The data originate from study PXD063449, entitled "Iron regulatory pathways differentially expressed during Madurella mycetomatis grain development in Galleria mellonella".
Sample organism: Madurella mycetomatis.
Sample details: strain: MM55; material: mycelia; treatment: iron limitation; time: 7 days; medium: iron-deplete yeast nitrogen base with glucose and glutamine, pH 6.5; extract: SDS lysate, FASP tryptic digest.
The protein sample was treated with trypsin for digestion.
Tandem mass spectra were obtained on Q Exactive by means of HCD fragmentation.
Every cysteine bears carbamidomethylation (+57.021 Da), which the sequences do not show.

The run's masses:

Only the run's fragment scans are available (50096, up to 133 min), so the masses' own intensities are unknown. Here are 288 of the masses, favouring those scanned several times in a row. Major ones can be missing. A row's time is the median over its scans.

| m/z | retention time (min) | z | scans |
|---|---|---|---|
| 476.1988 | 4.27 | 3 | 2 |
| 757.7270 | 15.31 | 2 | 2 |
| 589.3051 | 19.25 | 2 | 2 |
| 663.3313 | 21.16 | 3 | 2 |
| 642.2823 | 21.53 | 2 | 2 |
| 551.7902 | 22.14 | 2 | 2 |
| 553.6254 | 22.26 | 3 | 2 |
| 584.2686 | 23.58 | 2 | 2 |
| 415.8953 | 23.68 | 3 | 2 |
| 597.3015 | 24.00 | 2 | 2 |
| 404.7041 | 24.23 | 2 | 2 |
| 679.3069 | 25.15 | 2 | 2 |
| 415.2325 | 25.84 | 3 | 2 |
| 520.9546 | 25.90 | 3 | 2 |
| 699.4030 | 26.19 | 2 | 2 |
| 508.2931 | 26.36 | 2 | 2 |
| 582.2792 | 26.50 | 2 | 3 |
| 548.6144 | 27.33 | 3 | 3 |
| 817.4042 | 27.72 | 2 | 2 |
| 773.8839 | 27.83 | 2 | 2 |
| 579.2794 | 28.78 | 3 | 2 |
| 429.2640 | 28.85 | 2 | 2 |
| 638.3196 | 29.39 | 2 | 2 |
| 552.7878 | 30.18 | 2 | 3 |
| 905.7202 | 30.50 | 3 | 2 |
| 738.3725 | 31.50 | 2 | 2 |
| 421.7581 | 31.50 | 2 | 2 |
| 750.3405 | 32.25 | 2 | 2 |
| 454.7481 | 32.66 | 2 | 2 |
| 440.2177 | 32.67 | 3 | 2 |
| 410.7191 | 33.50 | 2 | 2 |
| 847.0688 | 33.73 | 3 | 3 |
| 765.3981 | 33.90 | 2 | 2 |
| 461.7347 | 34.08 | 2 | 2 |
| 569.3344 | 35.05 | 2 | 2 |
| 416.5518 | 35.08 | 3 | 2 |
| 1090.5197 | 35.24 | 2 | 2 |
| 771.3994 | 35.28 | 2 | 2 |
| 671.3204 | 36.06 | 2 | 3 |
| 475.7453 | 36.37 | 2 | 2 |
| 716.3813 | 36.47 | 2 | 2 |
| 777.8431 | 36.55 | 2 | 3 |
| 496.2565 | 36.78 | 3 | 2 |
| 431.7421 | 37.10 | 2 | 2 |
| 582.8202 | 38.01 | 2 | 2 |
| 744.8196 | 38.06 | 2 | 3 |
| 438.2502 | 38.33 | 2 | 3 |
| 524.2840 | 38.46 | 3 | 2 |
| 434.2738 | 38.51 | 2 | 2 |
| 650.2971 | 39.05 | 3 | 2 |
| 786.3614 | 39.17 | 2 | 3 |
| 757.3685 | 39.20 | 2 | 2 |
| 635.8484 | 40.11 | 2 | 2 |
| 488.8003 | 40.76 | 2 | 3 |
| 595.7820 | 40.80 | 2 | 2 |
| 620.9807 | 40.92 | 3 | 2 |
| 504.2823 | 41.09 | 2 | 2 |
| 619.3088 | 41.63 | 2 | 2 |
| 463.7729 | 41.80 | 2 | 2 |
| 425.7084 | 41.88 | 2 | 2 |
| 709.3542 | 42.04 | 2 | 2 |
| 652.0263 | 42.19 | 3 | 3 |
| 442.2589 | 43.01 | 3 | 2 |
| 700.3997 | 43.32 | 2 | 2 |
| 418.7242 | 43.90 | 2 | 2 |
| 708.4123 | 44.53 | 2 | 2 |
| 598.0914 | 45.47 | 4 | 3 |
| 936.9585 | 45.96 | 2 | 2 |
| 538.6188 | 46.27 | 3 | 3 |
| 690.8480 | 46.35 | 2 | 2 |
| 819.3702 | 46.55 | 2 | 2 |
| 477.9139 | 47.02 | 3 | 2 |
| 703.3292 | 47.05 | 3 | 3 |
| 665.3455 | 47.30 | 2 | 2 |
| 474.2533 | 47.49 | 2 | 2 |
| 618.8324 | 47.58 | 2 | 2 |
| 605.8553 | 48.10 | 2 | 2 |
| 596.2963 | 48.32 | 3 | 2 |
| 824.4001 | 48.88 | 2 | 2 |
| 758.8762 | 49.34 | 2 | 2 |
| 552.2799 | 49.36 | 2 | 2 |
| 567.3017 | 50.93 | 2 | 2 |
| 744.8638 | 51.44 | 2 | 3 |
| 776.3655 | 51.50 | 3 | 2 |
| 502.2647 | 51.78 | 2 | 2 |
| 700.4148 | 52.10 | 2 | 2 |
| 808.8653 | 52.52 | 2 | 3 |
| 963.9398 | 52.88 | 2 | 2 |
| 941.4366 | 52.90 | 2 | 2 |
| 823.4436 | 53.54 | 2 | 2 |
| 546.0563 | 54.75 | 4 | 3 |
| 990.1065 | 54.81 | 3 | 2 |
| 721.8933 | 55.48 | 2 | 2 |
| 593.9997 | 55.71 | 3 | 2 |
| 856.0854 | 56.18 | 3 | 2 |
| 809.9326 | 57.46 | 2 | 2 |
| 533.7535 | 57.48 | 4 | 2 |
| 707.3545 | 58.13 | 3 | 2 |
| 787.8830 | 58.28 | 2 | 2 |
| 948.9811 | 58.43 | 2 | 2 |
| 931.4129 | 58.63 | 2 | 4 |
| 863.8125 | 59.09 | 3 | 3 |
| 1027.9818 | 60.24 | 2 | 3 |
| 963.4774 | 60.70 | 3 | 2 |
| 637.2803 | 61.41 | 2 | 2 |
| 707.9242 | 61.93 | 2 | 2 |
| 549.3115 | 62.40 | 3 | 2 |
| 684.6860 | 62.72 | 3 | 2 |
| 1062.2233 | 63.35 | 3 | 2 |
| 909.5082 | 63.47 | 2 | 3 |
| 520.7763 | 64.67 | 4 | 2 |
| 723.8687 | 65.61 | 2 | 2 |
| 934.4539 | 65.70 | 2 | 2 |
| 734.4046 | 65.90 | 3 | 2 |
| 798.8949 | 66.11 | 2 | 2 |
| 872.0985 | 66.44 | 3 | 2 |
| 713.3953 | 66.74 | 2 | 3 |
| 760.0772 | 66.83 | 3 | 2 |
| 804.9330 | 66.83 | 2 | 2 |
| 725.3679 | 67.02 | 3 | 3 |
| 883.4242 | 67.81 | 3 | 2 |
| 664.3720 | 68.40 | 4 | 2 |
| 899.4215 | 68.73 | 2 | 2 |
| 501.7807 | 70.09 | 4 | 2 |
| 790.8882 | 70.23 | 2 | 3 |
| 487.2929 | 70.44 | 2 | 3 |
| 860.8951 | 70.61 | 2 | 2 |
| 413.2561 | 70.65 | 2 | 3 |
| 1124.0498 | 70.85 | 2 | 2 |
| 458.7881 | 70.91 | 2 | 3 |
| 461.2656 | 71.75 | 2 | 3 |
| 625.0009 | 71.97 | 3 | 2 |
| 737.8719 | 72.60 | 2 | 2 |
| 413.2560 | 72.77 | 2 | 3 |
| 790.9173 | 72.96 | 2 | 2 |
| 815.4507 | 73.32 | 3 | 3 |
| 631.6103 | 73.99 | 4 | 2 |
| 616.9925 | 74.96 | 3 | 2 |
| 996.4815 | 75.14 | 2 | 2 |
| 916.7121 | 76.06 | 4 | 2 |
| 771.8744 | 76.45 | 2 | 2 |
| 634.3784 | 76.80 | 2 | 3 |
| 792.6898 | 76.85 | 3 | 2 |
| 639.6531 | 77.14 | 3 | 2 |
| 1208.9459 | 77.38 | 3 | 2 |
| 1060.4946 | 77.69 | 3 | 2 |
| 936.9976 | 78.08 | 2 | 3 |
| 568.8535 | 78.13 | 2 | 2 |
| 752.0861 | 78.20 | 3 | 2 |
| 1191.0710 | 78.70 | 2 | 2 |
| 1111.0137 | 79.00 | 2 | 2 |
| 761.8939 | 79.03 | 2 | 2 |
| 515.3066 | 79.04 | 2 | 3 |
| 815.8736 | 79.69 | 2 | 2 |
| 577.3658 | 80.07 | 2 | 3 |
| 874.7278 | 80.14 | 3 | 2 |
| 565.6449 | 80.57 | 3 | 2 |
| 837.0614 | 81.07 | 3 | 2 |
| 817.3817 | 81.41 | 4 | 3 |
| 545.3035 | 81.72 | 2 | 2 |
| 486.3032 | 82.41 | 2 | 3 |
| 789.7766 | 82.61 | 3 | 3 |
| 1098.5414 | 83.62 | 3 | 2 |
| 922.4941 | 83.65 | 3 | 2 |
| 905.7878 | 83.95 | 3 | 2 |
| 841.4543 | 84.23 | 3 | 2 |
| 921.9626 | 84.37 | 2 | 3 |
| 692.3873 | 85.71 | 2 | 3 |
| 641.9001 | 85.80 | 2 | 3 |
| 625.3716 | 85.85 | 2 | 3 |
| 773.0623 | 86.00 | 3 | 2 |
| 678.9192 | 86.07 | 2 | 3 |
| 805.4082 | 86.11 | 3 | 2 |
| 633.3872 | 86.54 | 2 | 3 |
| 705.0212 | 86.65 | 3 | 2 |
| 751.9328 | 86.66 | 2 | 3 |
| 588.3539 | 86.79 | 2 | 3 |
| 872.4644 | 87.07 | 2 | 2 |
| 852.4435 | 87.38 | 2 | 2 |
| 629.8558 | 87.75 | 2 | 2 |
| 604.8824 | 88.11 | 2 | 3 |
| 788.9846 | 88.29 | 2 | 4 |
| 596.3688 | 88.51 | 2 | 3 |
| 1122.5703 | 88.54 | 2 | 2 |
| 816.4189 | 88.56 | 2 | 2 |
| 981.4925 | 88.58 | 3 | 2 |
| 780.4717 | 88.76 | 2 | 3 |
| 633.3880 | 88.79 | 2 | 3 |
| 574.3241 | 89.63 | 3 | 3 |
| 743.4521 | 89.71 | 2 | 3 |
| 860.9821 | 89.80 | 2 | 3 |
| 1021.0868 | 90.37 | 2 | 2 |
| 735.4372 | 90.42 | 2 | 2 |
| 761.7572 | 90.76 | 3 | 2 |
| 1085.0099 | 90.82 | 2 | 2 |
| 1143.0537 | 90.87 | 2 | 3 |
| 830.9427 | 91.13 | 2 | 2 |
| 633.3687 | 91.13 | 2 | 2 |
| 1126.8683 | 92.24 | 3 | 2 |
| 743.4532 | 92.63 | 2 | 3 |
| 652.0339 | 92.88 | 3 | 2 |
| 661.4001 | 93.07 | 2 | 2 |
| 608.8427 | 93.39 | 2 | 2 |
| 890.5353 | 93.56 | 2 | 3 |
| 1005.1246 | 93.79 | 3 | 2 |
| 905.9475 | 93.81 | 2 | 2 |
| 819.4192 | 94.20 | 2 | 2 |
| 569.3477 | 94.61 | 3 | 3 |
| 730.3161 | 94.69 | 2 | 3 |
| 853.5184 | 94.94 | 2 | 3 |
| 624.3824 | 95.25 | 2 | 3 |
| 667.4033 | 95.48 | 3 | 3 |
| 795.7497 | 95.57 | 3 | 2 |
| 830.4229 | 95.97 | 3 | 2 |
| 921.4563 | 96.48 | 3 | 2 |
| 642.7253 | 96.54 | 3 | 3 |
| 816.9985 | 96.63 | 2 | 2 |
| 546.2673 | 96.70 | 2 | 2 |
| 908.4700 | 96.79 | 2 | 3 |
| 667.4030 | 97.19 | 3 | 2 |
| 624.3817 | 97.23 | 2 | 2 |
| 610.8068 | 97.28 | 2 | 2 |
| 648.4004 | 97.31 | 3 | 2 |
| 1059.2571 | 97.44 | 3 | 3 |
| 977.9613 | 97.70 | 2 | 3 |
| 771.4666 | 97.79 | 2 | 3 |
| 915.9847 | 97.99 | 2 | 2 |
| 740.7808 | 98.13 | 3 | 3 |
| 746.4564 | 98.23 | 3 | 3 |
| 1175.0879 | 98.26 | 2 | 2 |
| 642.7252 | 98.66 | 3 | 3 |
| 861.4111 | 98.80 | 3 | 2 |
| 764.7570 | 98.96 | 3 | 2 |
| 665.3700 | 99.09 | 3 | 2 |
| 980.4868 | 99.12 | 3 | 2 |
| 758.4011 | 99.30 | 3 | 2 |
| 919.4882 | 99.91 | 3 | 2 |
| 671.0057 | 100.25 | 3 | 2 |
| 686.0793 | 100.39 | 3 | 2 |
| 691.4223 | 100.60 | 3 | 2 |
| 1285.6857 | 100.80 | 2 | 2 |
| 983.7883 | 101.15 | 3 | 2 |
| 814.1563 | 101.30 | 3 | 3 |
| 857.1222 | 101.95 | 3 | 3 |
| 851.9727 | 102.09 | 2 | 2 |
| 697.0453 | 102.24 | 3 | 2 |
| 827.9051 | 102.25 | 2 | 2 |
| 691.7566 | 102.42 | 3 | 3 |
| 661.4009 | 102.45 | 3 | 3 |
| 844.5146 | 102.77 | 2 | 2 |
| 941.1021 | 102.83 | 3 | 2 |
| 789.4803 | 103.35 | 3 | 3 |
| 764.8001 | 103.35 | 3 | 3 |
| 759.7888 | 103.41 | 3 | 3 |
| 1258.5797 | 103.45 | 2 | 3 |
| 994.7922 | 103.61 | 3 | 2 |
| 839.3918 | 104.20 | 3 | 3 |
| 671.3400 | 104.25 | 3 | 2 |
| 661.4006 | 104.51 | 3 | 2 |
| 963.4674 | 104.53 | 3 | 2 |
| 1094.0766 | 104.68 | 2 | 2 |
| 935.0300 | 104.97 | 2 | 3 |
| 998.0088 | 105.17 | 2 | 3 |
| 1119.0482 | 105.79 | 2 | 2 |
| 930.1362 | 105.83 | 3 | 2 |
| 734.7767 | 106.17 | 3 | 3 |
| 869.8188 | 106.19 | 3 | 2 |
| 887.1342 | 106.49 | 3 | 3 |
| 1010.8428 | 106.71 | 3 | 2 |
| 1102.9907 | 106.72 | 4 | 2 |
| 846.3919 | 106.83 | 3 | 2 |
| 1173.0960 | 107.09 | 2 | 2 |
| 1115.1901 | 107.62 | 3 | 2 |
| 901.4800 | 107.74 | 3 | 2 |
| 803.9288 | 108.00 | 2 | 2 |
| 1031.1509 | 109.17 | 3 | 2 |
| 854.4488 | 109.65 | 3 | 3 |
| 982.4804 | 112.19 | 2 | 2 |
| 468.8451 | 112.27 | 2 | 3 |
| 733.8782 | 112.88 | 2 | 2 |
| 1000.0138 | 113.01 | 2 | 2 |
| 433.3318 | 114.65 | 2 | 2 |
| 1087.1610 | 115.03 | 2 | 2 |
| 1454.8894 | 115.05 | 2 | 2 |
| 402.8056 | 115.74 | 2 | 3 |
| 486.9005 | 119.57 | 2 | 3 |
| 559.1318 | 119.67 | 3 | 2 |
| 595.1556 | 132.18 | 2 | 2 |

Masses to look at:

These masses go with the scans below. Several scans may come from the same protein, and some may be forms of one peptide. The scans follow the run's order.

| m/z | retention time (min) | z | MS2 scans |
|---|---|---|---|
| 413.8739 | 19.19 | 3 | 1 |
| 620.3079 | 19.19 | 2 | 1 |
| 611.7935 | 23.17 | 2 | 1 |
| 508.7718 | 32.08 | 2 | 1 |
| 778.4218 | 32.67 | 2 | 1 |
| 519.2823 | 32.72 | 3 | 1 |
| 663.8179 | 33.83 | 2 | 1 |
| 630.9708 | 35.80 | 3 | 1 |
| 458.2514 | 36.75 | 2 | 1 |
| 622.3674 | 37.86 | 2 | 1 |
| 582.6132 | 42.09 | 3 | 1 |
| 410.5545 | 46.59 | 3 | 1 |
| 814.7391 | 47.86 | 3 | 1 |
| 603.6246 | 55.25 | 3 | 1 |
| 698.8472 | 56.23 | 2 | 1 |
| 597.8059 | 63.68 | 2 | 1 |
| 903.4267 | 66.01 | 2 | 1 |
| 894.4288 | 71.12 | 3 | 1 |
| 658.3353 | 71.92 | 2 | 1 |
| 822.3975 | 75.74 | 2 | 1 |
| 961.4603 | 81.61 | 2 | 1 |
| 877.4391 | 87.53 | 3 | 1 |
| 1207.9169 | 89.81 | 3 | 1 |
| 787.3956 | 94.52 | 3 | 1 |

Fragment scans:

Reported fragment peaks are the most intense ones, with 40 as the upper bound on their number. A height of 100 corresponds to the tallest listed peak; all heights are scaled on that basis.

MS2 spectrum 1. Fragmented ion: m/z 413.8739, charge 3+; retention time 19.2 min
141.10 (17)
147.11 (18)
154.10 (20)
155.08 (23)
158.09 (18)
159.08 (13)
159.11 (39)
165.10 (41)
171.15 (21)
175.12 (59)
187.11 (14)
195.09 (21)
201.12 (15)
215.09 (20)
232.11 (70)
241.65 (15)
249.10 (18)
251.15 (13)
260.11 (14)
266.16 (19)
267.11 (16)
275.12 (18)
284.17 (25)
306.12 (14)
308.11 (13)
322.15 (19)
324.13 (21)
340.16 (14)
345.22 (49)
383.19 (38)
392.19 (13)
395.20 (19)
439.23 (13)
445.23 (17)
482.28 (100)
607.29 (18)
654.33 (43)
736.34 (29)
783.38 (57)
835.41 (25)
Peaks accounted for: {"158.09": "y(1)-NH3", "175.12": "y(1)", "241.65": "y(4)²⁺", "340.16": "b(4)-H2O", "345.22": "y(3)", "383.19": "y(7)-H2O²⁺", "392.19": "y(7)²⁺", "439.23": "b(5)-H2O", "482.28": "y(4)", "654.33": "y(6)", "783.38": "y(7)"}
Suggested sequence: QAASVEGDHGLR
Confidence: good, 90%

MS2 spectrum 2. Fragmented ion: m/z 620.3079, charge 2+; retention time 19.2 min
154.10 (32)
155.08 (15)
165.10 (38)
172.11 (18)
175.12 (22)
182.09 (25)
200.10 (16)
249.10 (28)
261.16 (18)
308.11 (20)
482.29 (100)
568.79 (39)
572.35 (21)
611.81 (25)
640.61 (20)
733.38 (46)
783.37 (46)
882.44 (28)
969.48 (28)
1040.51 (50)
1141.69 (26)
Same neutral mass as scan 1, in a different charge state and at about the same time. Recurring here: scan 1's y(1), y(4) and y(7).
Peaks accounted for: {"172.11": "a(2)", "175.12": "y(1)", "182.09": "b(2)-H2O", "200.10": "b(2)", "482.29": "y(4)", "783.37": "y(7)", "882.44": "y(8)", "969.48": "y(9)", "1040.51": "y(10)"}
Suggested sequence: QAASVEGDHGLR
Confidence: firm, 99%

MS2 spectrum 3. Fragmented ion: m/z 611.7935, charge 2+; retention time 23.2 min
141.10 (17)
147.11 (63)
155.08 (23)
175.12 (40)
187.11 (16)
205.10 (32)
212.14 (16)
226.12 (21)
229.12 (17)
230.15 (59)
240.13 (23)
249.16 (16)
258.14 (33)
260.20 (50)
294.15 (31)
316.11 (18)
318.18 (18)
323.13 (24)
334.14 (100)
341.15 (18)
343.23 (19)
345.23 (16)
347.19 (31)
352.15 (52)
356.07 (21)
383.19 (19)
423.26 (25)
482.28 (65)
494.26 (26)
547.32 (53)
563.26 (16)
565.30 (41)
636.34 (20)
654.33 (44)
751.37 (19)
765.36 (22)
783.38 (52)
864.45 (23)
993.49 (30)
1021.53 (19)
Against scan 1, the neutral mass is about 17.03 Da lighter. Recurring here: scan 1's y(1), y(3), y(4), y(6) and y(7).
Peaks accounted for: {"155.08": "a(2)", "175.12": "y(1)", "226.12": "a(3)", "240.13": "int. ASV-H2O", "258.14": "int. ASV", "323.13": "b(4)-H2O", "341.15": "b(4)", "345.23": "y(3)", "383.19": "y(7)-H2O²⁺", "482.28": "y(4)", "654.33": "y(6)", "765.36": "y(7)-H2O", "783.38": "y(7)", "864.45": "y(8)-H2O"}
Suggested sequence: (pyro)-QAASVEGDHGLR
Confidence: firm, 99%

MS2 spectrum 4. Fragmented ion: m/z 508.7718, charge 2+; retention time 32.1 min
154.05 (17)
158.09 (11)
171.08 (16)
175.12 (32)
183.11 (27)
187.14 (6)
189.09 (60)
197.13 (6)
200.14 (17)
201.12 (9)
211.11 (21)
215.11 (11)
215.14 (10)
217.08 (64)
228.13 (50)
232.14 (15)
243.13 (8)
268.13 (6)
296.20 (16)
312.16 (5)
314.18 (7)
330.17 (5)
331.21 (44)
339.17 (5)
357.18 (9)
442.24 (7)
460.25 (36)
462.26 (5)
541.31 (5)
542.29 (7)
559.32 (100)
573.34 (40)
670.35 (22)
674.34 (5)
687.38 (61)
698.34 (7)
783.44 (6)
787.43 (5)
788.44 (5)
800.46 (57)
Peaks accounted for: {"158.09": "y(1)-NH3", "175.12": "y(1)", "189.09": "a(2)", "215.11": "y(2)-NH3", "217.08": "b(2)", "232.14": "y(2)", "243.13": "int. EL", "312.16": "b(3)-H2O", "314.18": "y(3)-NH3", "330.17": "b(3)", "331.21": "y(3)", "339.17": "int. ELN-H2O", "357.18": "int. ELN", "442.24": "y(4)-H2O", "460.25": "y(4)", "573.34": "y(5)", "670.35": "y(6)-NH3", "687.38": "y(6)", "783.44": "y(7)-NH3", "800.46": "y(7)"}
Suggested sequence: SELNLEVGR
Confidence: firm, 99%
Probably co-isolated: LNLDPSTVR/2 at m/z 507.78, with b(2) 228.13, y(4) 462.26, y(5) 559.32, y(6) 674.34, y(7) 787.43

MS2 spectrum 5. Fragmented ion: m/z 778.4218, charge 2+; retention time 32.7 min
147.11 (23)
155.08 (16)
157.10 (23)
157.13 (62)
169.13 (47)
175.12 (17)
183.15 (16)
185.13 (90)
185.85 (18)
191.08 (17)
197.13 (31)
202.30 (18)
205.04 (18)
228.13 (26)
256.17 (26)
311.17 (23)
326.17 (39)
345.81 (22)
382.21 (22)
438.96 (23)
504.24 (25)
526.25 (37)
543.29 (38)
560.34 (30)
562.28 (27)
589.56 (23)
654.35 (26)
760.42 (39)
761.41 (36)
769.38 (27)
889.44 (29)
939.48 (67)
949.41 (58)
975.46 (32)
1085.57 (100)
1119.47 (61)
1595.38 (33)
Peaks accounted for: {"147.11": "y(1)", "157.13": "a(2)", "185.13": "b(2)", "256.17": "b(3)", "311.17": "int. NPV", "326.17": "int. PVE", "526.25": "int. PVEEA", "543.29": "y(10)²⁺", "560.34": "y(5)", "654.35": "int. PVEEAK", "760.42": "y(7)", "1085.57": "y(10)"}
Suggested sequence: ALATNPVEEAKDAVK
Confidence: good, 90%

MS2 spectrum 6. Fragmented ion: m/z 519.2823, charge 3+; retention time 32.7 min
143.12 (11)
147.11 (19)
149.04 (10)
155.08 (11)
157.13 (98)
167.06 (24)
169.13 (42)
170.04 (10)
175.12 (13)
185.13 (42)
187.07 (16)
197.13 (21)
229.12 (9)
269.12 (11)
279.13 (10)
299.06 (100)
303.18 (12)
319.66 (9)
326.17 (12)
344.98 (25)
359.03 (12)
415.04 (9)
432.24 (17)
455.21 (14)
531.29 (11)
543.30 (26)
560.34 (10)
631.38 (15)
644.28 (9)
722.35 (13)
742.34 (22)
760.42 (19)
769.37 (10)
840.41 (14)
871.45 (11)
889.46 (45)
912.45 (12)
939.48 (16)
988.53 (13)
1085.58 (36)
The same neutral mass as scan 5, at another charge and at about the same time. The peaks in common include that scan's b(2), y(1), y(5), y(7), y(10) and y(10)²⁺.
Peaks accounted for: {"147.11": "y(1)", "157.13": "a(2)", "169.13": "int. PV-CO", "185.13": "b(2)", "187.07": "int. DA", "197.13": "int. PV", "229.12": "int. VE", "326.17": "int. PVE", "432.24": "y(4)", "455.21": "int. PVEE", "543.30": "y(10)²⁺", "560.34": "y(5)", "631.38": "y(6)", "760.42": "y(7)", "871.45": "y(8)-H2O", "889.46": "y(8)", "988.53": "y(9)", "1085.58": "y(10)"}
Suggested sequence: ALATNPVEEAKDAVK
Confidence: firm, 99%

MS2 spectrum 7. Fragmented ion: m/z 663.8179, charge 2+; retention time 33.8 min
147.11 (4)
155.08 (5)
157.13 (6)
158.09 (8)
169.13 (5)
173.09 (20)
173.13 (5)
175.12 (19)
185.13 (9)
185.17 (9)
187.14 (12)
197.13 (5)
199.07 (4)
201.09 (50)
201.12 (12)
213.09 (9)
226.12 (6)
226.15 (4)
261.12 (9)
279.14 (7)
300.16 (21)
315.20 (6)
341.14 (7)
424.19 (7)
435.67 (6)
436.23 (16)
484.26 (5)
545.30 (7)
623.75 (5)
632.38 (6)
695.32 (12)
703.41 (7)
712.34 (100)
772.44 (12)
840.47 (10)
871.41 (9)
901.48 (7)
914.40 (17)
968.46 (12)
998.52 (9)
Peaks accounted for: {"158.09": "y(1)-NH3", "173.09": "a(2)", "173.13": "int. IS-CO", "175.12": "y(1)", "201.09": "b(2)", "201.12": "int. IS", "213.09": "int. DP", "261.12": "int. PY", "300.16": "b(3)", "695.32": "y(6)-NH3", "914.40": "y(8)"}
Suggested sequence: AEVISDPYYGGR
Confidence: good, 90%

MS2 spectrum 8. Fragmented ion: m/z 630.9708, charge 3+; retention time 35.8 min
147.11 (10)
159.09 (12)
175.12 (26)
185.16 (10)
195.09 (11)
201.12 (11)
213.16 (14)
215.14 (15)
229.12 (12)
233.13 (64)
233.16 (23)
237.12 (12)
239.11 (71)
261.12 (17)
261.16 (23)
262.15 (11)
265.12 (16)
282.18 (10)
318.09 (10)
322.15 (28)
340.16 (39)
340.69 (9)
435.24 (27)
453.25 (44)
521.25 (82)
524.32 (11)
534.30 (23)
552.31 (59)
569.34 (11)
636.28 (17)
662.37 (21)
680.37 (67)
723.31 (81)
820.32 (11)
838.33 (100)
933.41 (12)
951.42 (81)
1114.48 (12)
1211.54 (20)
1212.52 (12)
Peaks accounted for: {"175.12": "y(1)", "185.16": "int. LV-CO", "201.12": "int. LD-CO", "213.16": "int. LV", "215.14": "int. TL", "229.12": "int. LD", "233.13": "int. PY-CO", "239.11": "b(2)", "261.12": "int. PY", "262.15": "y(2)", "318.09": "int. DSD", "322.15": "b(3)-H2O", "340.16": "b(3)", "340.69": "b(6)²⁺", "435.24": "b(4)-H2O", "453.25": "b(4)", "521.25": "y(4)", "524.32": "a(5)", "534.30": "b(5)-H2O", "552.31": "b(5)", "636.28": "y(5)", "662.37": "b(6)-H2O", "680.37": "b(6)", "723.31": "y(6)", "820.32": "y(7)-H2O", "838.33": "y(7)", "933.41": "y(8)-H2O", "951.42": "y(8)", "1114.48": "y(9)", "1211.54": "y(10)"}
Suggested sequence: THTLVQPYLDSDMQSR
Confidence: firm, 99%

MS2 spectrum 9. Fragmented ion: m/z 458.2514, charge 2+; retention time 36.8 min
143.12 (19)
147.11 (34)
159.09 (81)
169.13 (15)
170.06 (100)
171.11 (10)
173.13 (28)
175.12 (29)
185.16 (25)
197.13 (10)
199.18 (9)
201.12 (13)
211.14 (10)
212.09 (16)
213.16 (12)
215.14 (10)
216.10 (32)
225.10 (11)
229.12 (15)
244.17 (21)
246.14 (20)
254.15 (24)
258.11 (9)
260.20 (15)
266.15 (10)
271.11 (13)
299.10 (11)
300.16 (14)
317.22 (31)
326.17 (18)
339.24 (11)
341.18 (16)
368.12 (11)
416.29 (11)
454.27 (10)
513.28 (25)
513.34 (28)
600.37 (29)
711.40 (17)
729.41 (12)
Peaks accounted for: {"147.11": "y(1)", "159.09": "imm W", "254.15": "int. PVG", "260.20": "y(2)", "317.22": "y(3)", "341.18": "int. SPVG", "416.29": "y(4)", "513.34": "y(5)", "600.37": "y(6)", "711.40": "y(7)-H2O", "729.41": "y(7)"}
Suggested sequence: WESPVGLK
Confidence: firm, 99%

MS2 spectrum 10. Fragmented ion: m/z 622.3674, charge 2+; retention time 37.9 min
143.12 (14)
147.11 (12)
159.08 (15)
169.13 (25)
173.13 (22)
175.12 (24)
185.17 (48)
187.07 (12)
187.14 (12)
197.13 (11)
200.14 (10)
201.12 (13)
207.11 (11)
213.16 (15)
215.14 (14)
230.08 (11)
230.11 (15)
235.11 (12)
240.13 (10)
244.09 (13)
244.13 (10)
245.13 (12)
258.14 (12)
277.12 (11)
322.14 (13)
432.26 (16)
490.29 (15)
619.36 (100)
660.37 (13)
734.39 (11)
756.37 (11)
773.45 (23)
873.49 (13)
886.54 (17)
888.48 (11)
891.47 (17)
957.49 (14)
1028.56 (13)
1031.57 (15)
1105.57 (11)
Peaks accounted for: {"147.11": "y(1)", "185.17": "a(2)", "213.16": "b(2)", "258.14": "y(2)-H2O", "490.29": "y(4)", "1031.57": "y(10)"}
Suggested sequence: LVSAAVNVTLEK
Confidence: good, 90%

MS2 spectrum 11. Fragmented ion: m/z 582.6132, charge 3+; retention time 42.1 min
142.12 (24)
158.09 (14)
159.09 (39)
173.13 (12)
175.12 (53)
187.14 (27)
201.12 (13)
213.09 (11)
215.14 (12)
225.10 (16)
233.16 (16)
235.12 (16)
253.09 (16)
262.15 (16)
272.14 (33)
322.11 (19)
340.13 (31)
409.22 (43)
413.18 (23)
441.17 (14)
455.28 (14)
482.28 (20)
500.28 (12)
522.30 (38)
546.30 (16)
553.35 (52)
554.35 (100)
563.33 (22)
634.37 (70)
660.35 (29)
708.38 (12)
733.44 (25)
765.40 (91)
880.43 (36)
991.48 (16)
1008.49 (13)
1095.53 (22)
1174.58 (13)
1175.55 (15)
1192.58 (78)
Peaks accounted for: {"158.09": "y(1)-NH3", "159.09": "imm W", "175.12": "y(1)", "187.14": "a(2)", "215.14": "b(2)", "225.10": "int. DH-CO", "235.12": "int. HP", "253.09": "int. DH", "262.15": "y(2)", "322.11": "int. SDH-H2O", "340.13": "int. SDH", "409.22": "y(3)", "441.17": "int. TSDH", "522.30": "y(4)", "708.38": "y(5)", "765.40": "y(6)", "880.43": "y(7)", "1008.49": "y(8)", "1095.53": "y(9)", "1175.55": "y(10)-NH3", "1192.58": "y(10)"}
Suggested sequence: LTSDHPSQN(deam)GWLFSR
Confidence: firm, 99%

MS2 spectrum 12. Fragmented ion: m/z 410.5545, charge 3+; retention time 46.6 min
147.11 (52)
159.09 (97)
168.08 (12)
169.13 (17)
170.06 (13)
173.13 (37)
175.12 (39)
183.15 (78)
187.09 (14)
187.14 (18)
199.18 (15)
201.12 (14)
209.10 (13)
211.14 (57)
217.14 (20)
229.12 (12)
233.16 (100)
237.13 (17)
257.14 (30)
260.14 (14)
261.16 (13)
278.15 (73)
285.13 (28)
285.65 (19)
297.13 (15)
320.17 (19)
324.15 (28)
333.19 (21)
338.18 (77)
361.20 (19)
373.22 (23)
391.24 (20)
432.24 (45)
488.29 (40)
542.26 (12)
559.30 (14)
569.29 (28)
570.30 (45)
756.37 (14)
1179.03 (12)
Peaks accounted for: {"147.11": "y(1)", "159.09": "imm W", "173.13": "a(2)", "201.12": "b(2)", "260.14": "y(2)-H2O", "278.15": "y(2)", "320.17": "b(3)-H2O", "338.18": "b(3)", "391.24": "y(3)", "488.29": "y(4)"}
Suggested sequence: TVHFWAPIMK
Confidence: firm, 99%

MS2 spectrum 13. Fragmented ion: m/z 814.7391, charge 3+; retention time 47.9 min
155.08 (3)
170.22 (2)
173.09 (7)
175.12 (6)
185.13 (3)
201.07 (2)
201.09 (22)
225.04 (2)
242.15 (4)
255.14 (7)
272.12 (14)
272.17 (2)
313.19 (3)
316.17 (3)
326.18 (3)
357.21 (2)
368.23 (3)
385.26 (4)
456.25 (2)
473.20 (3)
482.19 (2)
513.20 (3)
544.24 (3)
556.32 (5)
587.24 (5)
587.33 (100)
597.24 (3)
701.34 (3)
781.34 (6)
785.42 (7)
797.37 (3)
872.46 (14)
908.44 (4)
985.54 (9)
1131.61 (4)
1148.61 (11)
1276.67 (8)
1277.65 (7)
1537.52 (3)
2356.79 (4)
Peaks accounted for: {"173.09": "a(2)", "175.12": "y(1)", "201.09": "b(2)", "272.12": "b(3)", "313.19": "int. ALQ", "368.23": "y(3)-NH3", "385.26": "y(3)", "556.32": "y(5)", "785.42": "y(8)", "872.46": "y(9)", "908.44": "y(17)²⁺", "985.54": "y(10)", "1148.61": "y(11)", "1276.67": "y(12)"}
Suggested sequence: AEALQLADTDHQYISGTAGNPLR with an M+1 precursor
Confidence: firm, 98%

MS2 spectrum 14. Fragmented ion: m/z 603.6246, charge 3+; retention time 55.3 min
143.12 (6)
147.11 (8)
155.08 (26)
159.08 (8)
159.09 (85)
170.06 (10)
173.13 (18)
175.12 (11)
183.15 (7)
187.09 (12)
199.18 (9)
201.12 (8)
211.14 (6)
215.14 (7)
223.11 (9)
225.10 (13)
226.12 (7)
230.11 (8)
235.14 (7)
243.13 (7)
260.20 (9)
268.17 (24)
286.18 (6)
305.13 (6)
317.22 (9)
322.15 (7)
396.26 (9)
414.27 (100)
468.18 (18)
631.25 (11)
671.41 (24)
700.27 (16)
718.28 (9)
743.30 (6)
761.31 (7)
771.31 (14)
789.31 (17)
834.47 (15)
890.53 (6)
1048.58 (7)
Peaks accounted for: none
Suggested sequence: no confident match

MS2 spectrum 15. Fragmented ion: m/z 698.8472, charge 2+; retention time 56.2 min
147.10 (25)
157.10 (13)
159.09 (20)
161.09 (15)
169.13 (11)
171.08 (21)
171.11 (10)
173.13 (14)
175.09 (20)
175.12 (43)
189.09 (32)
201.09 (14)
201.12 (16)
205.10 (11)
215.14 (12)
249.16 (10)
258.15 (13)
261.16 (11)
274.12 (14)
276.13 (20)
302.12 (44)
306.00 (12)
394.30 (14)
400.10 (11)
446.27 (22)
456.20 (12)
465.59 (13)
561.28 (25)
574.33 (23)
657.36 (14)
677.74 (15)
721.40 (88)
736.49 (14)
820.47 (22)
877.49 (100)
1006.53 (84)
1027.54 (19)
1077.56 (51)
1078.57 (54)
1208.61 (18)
Peaks accounted for: {"157.10": "int. GV", "161.09": "a(2)", "171.08": "b(2)-H2O", "173.13": "int. SL-CO", "175.12": "y(1)", "189.09": "b(2)", "201.09": "int. AE", "201.12": "int. SL", "276.13": "int. FQ", "302.12": "b(3)-H2O", "446.27": "y(4)", "574.33": "y(5)", "721.40": "y(6)", "820.47": "y(7)", "877.49": "y(8)", "1006.53": "y(9)", "1077.56": "y(10)", "1078.57": "y(10) iso1", "1208.61": "y(11)"}
Suggested sequence: STMAEGVFQSLAR
Confidence: firm, 99%

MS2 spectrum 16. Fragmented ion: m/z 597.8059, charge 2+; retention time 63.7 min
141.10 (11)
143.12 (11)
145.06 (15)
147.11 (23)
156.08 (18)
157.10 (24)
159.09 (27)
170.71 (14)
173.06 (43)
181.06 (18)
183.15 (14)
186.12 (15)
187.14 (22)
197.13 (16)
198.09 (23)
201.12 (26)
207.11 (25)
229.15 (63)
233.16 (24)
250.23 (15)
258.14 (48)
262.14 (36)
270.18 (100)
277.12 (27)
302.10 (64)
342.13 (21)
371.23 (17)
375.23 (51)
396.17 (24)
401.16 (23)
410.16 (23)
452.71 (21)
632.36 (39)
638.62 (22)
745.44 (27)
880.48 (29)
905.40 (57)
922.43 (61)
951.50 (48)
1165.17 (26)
Peaks accounted for: {"145.06": "a(2)", "147.11": "y(1)", "173.06": "b(2)", "258.14": "int. ISG", "262.14": "y(2)", "302.10": "b(3)", "375.23": "y(3)", "632.36": "y(6)", "745.44": "y(7)"}
Suggested sequence: DGEFISGILDK with an M+1 precursor
Confidence: firm, 99%

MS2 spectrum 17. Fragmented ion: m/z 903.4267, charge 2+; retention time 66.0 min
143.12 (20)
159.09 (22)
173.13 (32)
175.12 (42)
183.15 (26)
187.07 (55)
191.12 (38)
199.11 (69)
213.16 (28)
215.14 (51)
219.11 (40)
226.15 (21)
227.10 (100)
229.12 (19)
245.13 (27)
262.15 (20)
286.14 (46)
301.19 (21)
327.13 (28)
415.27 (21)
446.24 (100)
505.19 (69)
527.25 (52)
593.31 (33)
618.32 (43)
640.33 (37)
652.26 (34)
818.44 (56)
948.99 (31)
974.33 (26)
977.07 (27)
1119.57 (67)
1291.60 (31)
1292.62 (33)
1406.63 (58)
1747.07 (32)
Peaks accounted for: {"159.09": "imm W", "175.12": "y(1)", "187.07": "b(2)", "245.13": "y(2)-NH3", "262.15": "y(2)", "286.14": "b(3)", "446.24": "y(4)", "618.32": "y(6)", "818.44": "y(8)", "1291.60": "y(12)", "1406.63": "y(13)"}
Suggested sequence: DAVLDGDWDSLATPSSR with an M+1 precursor
Confidence: firm, 99%

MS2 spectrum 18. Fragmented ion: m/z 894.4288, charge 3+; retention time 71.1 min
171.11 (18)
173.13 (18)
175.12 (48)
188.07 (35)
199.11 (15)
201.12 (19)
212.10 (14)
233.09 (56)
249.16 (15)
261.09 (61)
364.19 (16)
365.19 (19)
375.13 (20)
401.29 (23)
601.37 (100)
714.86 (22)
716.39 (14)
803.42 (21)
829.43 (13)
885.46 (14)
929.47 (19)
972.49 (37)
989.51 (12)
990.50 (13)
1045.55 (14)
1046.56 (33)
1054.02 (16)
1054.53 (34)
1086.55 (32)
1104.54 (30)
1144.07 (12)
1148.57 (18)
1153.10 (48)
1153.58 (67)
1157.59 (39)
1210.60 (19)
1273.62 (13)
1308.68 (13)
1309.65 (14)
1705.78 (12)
Peaks accounted for: {"171.11": "int. PT-CO", "173.13": "int. SI-CO", "175.12": "y(1)", "199.11": "int. PT", "201.12": "int. SI", "212.10": "int. NP", "233.09": "a(2)", "261.09": "b(2)", "375.13": "b(3)", "401.29": "y(3)", "601.37": "y(5)", "714.86": "y(12)²⁺", "716.39": "y(6)", "803.42": "y(7)", "885.46": "y(15)²⁺", "972.49": "y(17)²⁺", "989.51": "y(8)", "1054.02": "y(18)²⁺", "1054.53": "y(18)²⁺ iso1", "1086.55": "y(9)", "1104.54": "y(19)²⁺", "1144.07": "y(20)-H2O²⁺", "1157.59": "y(10)"}
Suggested sequence: MENPTYSSILDRDAPWSDAEILR with an M+2 precursor
Confidence: firm, 98%

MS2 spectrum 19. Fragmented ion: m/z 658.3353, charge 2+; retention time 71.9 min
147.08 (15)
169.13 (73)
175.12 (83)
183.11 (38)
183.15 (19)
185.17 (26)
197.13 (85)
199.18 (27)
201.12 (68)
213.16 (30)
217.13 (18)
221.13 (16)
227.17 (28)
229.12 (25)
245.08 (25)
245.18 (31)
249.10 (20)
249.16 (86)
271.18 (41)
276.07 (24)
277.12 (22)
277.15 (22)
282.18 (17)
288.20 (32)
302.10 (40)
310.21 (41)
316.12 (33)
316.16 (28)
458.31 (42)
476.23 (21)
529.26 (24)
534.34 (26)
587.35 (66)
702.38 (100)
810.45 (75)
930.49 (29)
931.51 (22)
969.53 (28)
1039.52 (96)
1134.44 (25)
Peaks accounted for: {"175.12": "y(1)", "249.16": "a(2)", "271.18": "y(2)-NH3", "277.15": "b(2)", "288.20": "y(2)", "534.34": "y(4)", "810.45": "y(6)", "1039.52": "y(8)"}
Suggested sequence: YLNDFEFVLR
Confidence: firm, 98%
Probably co-isolated: EVVKHECVEEAILCDIDEAVIR/4 at m/z 657.33, with b(2) 229.12, y(4) 458.31, y(5) 587.35, y(6) 702.38, y(8) 930.49

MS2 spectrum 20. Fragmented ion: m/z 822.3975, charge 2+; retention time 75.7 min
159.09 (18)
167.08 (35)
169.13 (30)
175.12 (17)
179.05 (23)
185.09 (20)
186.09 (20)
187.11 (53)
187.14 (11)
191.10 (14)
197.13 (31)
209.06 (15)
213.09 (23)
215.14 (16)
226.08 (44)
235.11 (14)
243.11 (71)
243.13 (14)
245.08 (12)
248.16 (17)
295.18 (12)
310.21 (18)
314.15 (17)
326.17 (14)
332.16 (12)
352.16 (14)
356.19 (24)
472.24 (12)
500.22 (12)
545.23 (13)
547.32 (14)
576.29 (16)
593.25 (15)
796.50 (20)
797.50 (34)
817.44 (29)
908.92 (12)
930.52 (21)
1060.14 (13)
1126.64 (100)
Peaks accounted for: {"159.09": "imm W", "226.08": "b(2)-NH3", "243.11": "b(2)", "248.16": "y(2)", "356.19": "b(3)", "547.32": "y(4)"}
Suggested sequence: NQLYGDGFAMWLTK
Confidence: tentative, 50%
Alternatives: something unlisted [tentative, 50%]

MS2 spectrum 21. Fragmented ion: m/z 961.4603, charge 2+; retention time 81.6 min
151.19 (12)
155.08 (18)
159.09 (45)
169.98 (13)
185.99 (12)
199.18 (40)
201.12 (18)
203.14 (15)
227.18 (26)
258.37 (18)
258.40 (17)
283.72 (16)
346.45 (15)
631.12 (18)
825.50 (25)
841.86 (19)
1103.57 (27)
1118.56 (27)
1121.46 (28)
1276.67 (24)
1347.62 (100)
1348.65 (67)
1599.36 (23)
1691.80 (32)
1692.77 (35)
Peaks accounted for: {"159.09": "imm W", "199.18": "a(2)", "203.14": "y(2)", "227.18": "b(2)", "825.50": "b(7)", "1103.57": "b(9)", "1347.62": "b(11)"}
Suggested sequence: LLEALERYDEDWGEIA
Confidence: fair, 80%
Alternatives: something unlisted [speculative, 20%]

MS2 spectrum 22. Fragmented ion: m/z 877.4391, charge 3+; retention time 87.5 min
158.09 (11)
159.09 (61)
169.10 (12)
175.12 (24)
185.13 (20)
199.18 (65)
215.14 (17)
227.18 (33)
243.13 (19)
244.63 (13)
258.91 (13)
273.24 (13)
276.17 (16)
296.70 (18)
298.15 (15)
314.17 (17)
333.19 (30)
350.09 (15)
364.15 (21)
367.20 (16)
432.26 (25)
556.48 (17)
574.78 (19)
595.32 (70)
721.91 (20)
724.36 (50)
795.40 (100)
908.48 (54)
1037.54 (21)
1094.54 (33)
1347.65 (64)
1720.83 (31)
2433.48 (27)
Peaks accounted for: {"158.09": "y(1)-NH3", "159.09": "imm W", "175.12": "y(1)", "185.13": "int. AL", "199.18": "a(2)", "215.14": "int. LE-CO", "227.18": "b(2)", "243.13": "int. LE", "276.17": "y(2)", "314.17": "int. LEA", "333.19": "y(3)", "364.15": "int. AEY", "432.26": "y(4)", "595.32": "y(5)", "724.36": "y(6)", "795.40": "y(7)", "908.48": "y(8)", "1037.54": "y(9)", "1094.54": "y(10)", "1347.65": "b(11)"}
Suggested sequence: LLEALERYDEDWGEIAEYVGTR with an M+3 precursor
Confidence: good, 90%

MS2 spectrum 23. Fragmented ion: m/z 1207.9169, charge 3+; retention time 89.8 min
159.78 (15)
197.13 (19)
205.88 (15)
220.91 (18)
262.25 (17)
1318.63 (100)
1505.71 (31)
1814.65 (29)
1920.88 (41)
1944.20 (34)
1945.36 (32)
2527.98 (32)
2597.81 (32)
Peaks accounted for: {"197.13": "int. PV", "1318.63": "y(12)", "1505.71": "b(13)", "1920.88": "y(18)"}
Suggested sequence: RIENDSTFDSLLNPVPGGLYDPALGSWGDSLCR
Confidence: tentative, 60%
Alternatives: something unlisted [tentative, 40%]

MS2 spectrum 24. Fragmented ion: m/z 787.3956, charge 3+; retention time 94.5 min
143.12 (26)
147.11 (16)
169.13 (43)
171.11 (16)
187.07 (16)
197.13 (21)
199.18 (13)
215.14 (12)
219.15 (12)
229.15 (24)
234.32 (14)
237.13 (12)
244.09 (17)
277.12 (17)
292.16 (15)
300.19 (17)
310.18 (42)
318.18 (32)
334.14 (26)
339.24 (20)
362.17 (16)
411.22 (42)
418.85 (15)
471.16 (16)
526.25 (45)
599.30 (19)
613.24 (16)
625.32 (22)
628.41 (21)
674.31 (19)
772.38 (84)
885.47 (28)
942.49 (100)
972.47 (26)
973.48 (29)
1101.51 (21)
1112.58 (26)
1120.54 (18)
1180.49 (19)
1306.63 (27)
Peaks accounted for: {"143.12": "a(2)", "147.11": "y(1)", "169.13": "int. PV-CO", "171.11": "b(2)", "187.07": "int. AD", "197.13": "int. PV", "244.09": "int. DQ", "277.12": "int. FE", "292.16": "y(2)-H2O", "310.18": "y(2)", "318.18": "int. GIF", "362.17": "int. FVD", "411.22": "y(3)", "526.25": "y(4)", "625.32": "y(5)", "772.38": "y(6)", "885.47": "y(7)", "942.49": "y(8)", "972.47": "b(10)", "973.48": "b(10) iso1", "1112.58": "y(10)"}
Suggested sequence: IGPVFGSADQFEGLGIFVDTYK
Confidence: firm, 99%

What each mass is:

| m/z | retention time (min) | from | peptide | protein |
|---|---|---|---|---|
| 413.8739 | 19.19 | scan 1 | QAASVEGDHGLR | SWI/SNF and RSC complexes subunit ssr2 (A0A150ASX8) |
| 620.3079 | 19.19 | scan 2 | QAASVEGDHGLR | SWI/SNF and RSC complexes subunit ssr2 (A0A150ASX8) |
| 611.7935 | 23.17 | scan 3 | (pyro)-QAASVEGDHGLR | SWI/SNF and RSC complexes subunit ssr2 (A0A150ASX8) |
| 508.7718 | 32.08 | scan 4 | SELNLEVGR | SWI/SNF and RSC complexes subunit ssr2 (A0A150ASX8) |
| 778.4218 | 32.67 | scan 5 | ALATNPVEEAKDAVK | Mitochondrial pyruvate carrier (A0A175W8F7) |
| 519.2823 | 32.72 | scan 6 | ALATNPVEEAKDAVK | Mitochondrial pyruvate carrier (A0A175W8F7) |
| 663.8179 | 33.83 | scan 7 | AEVISDPYYGGR | Low molecular weight phosphotyrosine protein phosphatase (A0A175W2D0) |
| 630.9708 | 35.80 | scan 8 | THTLVQPYLDSDMQSR | VIP36-like protein (A0A175W907) |
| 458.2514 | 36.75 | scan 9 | WESPVGLK | Mitochondrial pyruvate carrier (A0A175W8F7) |
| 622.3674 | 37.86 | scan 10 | LVSAAVNVTLEK | SWI/SNF and RSC complexes subunit ssr2 (A0A150ASX8) |
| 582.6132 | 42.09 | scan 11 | LTSDHPSQN(deam)GWLFSR | VIP36-like protein (A0A175W907) |
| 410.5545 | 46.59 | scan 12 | TVHFWAPIMK | Mitochondrial pyruvate carrier (A0A175W8F7) |
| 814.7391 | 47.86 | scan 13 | AEALQLADTDHQYISGTAGNPLR with an M+1 precursor | DNA-directed RNA polymerase subunit (A0A175VQE7) |
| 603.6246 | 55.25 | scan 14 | unlabelled | - |
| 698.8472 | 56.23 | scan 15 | STMAEGVFQSLAR | Low molecular weight phosphotyrosine protein phosphatase (A0A175W2D0) |
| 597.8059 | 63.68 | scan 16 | DGEFISGILDK with an M+1 precursor | DNA-directed RNA polymerase subunit (A0A175VQE7) |
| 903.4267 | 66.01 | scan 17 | DAVLDGDWDSLATPSSR with an M+1 precursor | DNA-directed RNA polymerase subunit (A0A175VQE7) |
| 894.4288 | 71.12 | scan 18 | MENPTYSSILDRDAPWSDAEILR with an M+2 precursor | SWI/SNF and RSC complexes subunit ssr2 (A0A150ASX8) |
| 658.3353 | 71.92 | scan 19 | YLNDFEFVLR | DNA-directed RNA polymerase subunit (A0A175VQE7) |
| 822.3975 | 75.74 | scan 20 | NQLYGDGFAMWLTK (uncertain) | VIP36-like protein (A0A175W907), if the peptide is right |
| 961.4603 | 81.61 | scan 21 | LLEALERYDEDWGEIA (uncertain) | SWI/SNF and RSC complexes subunit ssr2 (A0A150ASX8), if the peptide is right |
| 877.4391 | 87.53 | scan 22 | LLEALERYDEDWGEIAEYVGTR with an M+3 precursor | SWI/SNF and RSC complexes subunit ssr2 (A0A150ASX8) |
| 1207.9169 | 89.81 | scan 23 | RIENDSTFDSLLNPVPGGLYDPALGSWGDSLCR (uncertain) | DNA-directed RNA polymerase subunit (A0A175VQE7), if the peptide is right |
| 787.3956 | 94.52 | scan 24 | IGPVFGSADQFEGLGIFVDTYK | VIP36-like protein (A0A175W907) |

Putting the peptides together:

- Scans 1, 2, 3, 4, 10, 18 and 22: 5 peptides of SWI/SNF and RSC complexes subunit ssr2 (MMYC01_200104, A0A150ASX8). These scans cover residues 276-284, 378-422, 583-594 and 643-654 of its 691 residues. Scan 21 may belong here too.
- Scans 5, 6, 9 and 12: 3 peptides of Mitochondrial pyruvate carrier (MMYC01_203970, A0A175W8F7). These scans cover residues 45-62 and 137-151 of its 153 residues.
- Scans 7 and 15: 2 peptides of Low molecular weight phosphotyrosine protein phosphatase (MMYC01_205937, A0A175W2D0). These scans cover residues 18-30 and 126-137 of its 166 residues.
- Scans 8, 11 and 24: 3 peptides of VIP36-like protein (MMYC01_203719, A0A175W907). These scans cover residues 34-49, 67-81 and 119-140 of its 315 residues. Scan 20 may belong here too.
- Scans 13, 16, 17 and 19: 4 peptides of DNA-directed RNA polymerase subunit (MMYC01_209845, A0A175VQE7). These scans cover residues 672-694, 800-810, 1090-1099 and 1675-1691 of its 1720 residues. Scan 23 may belong here too.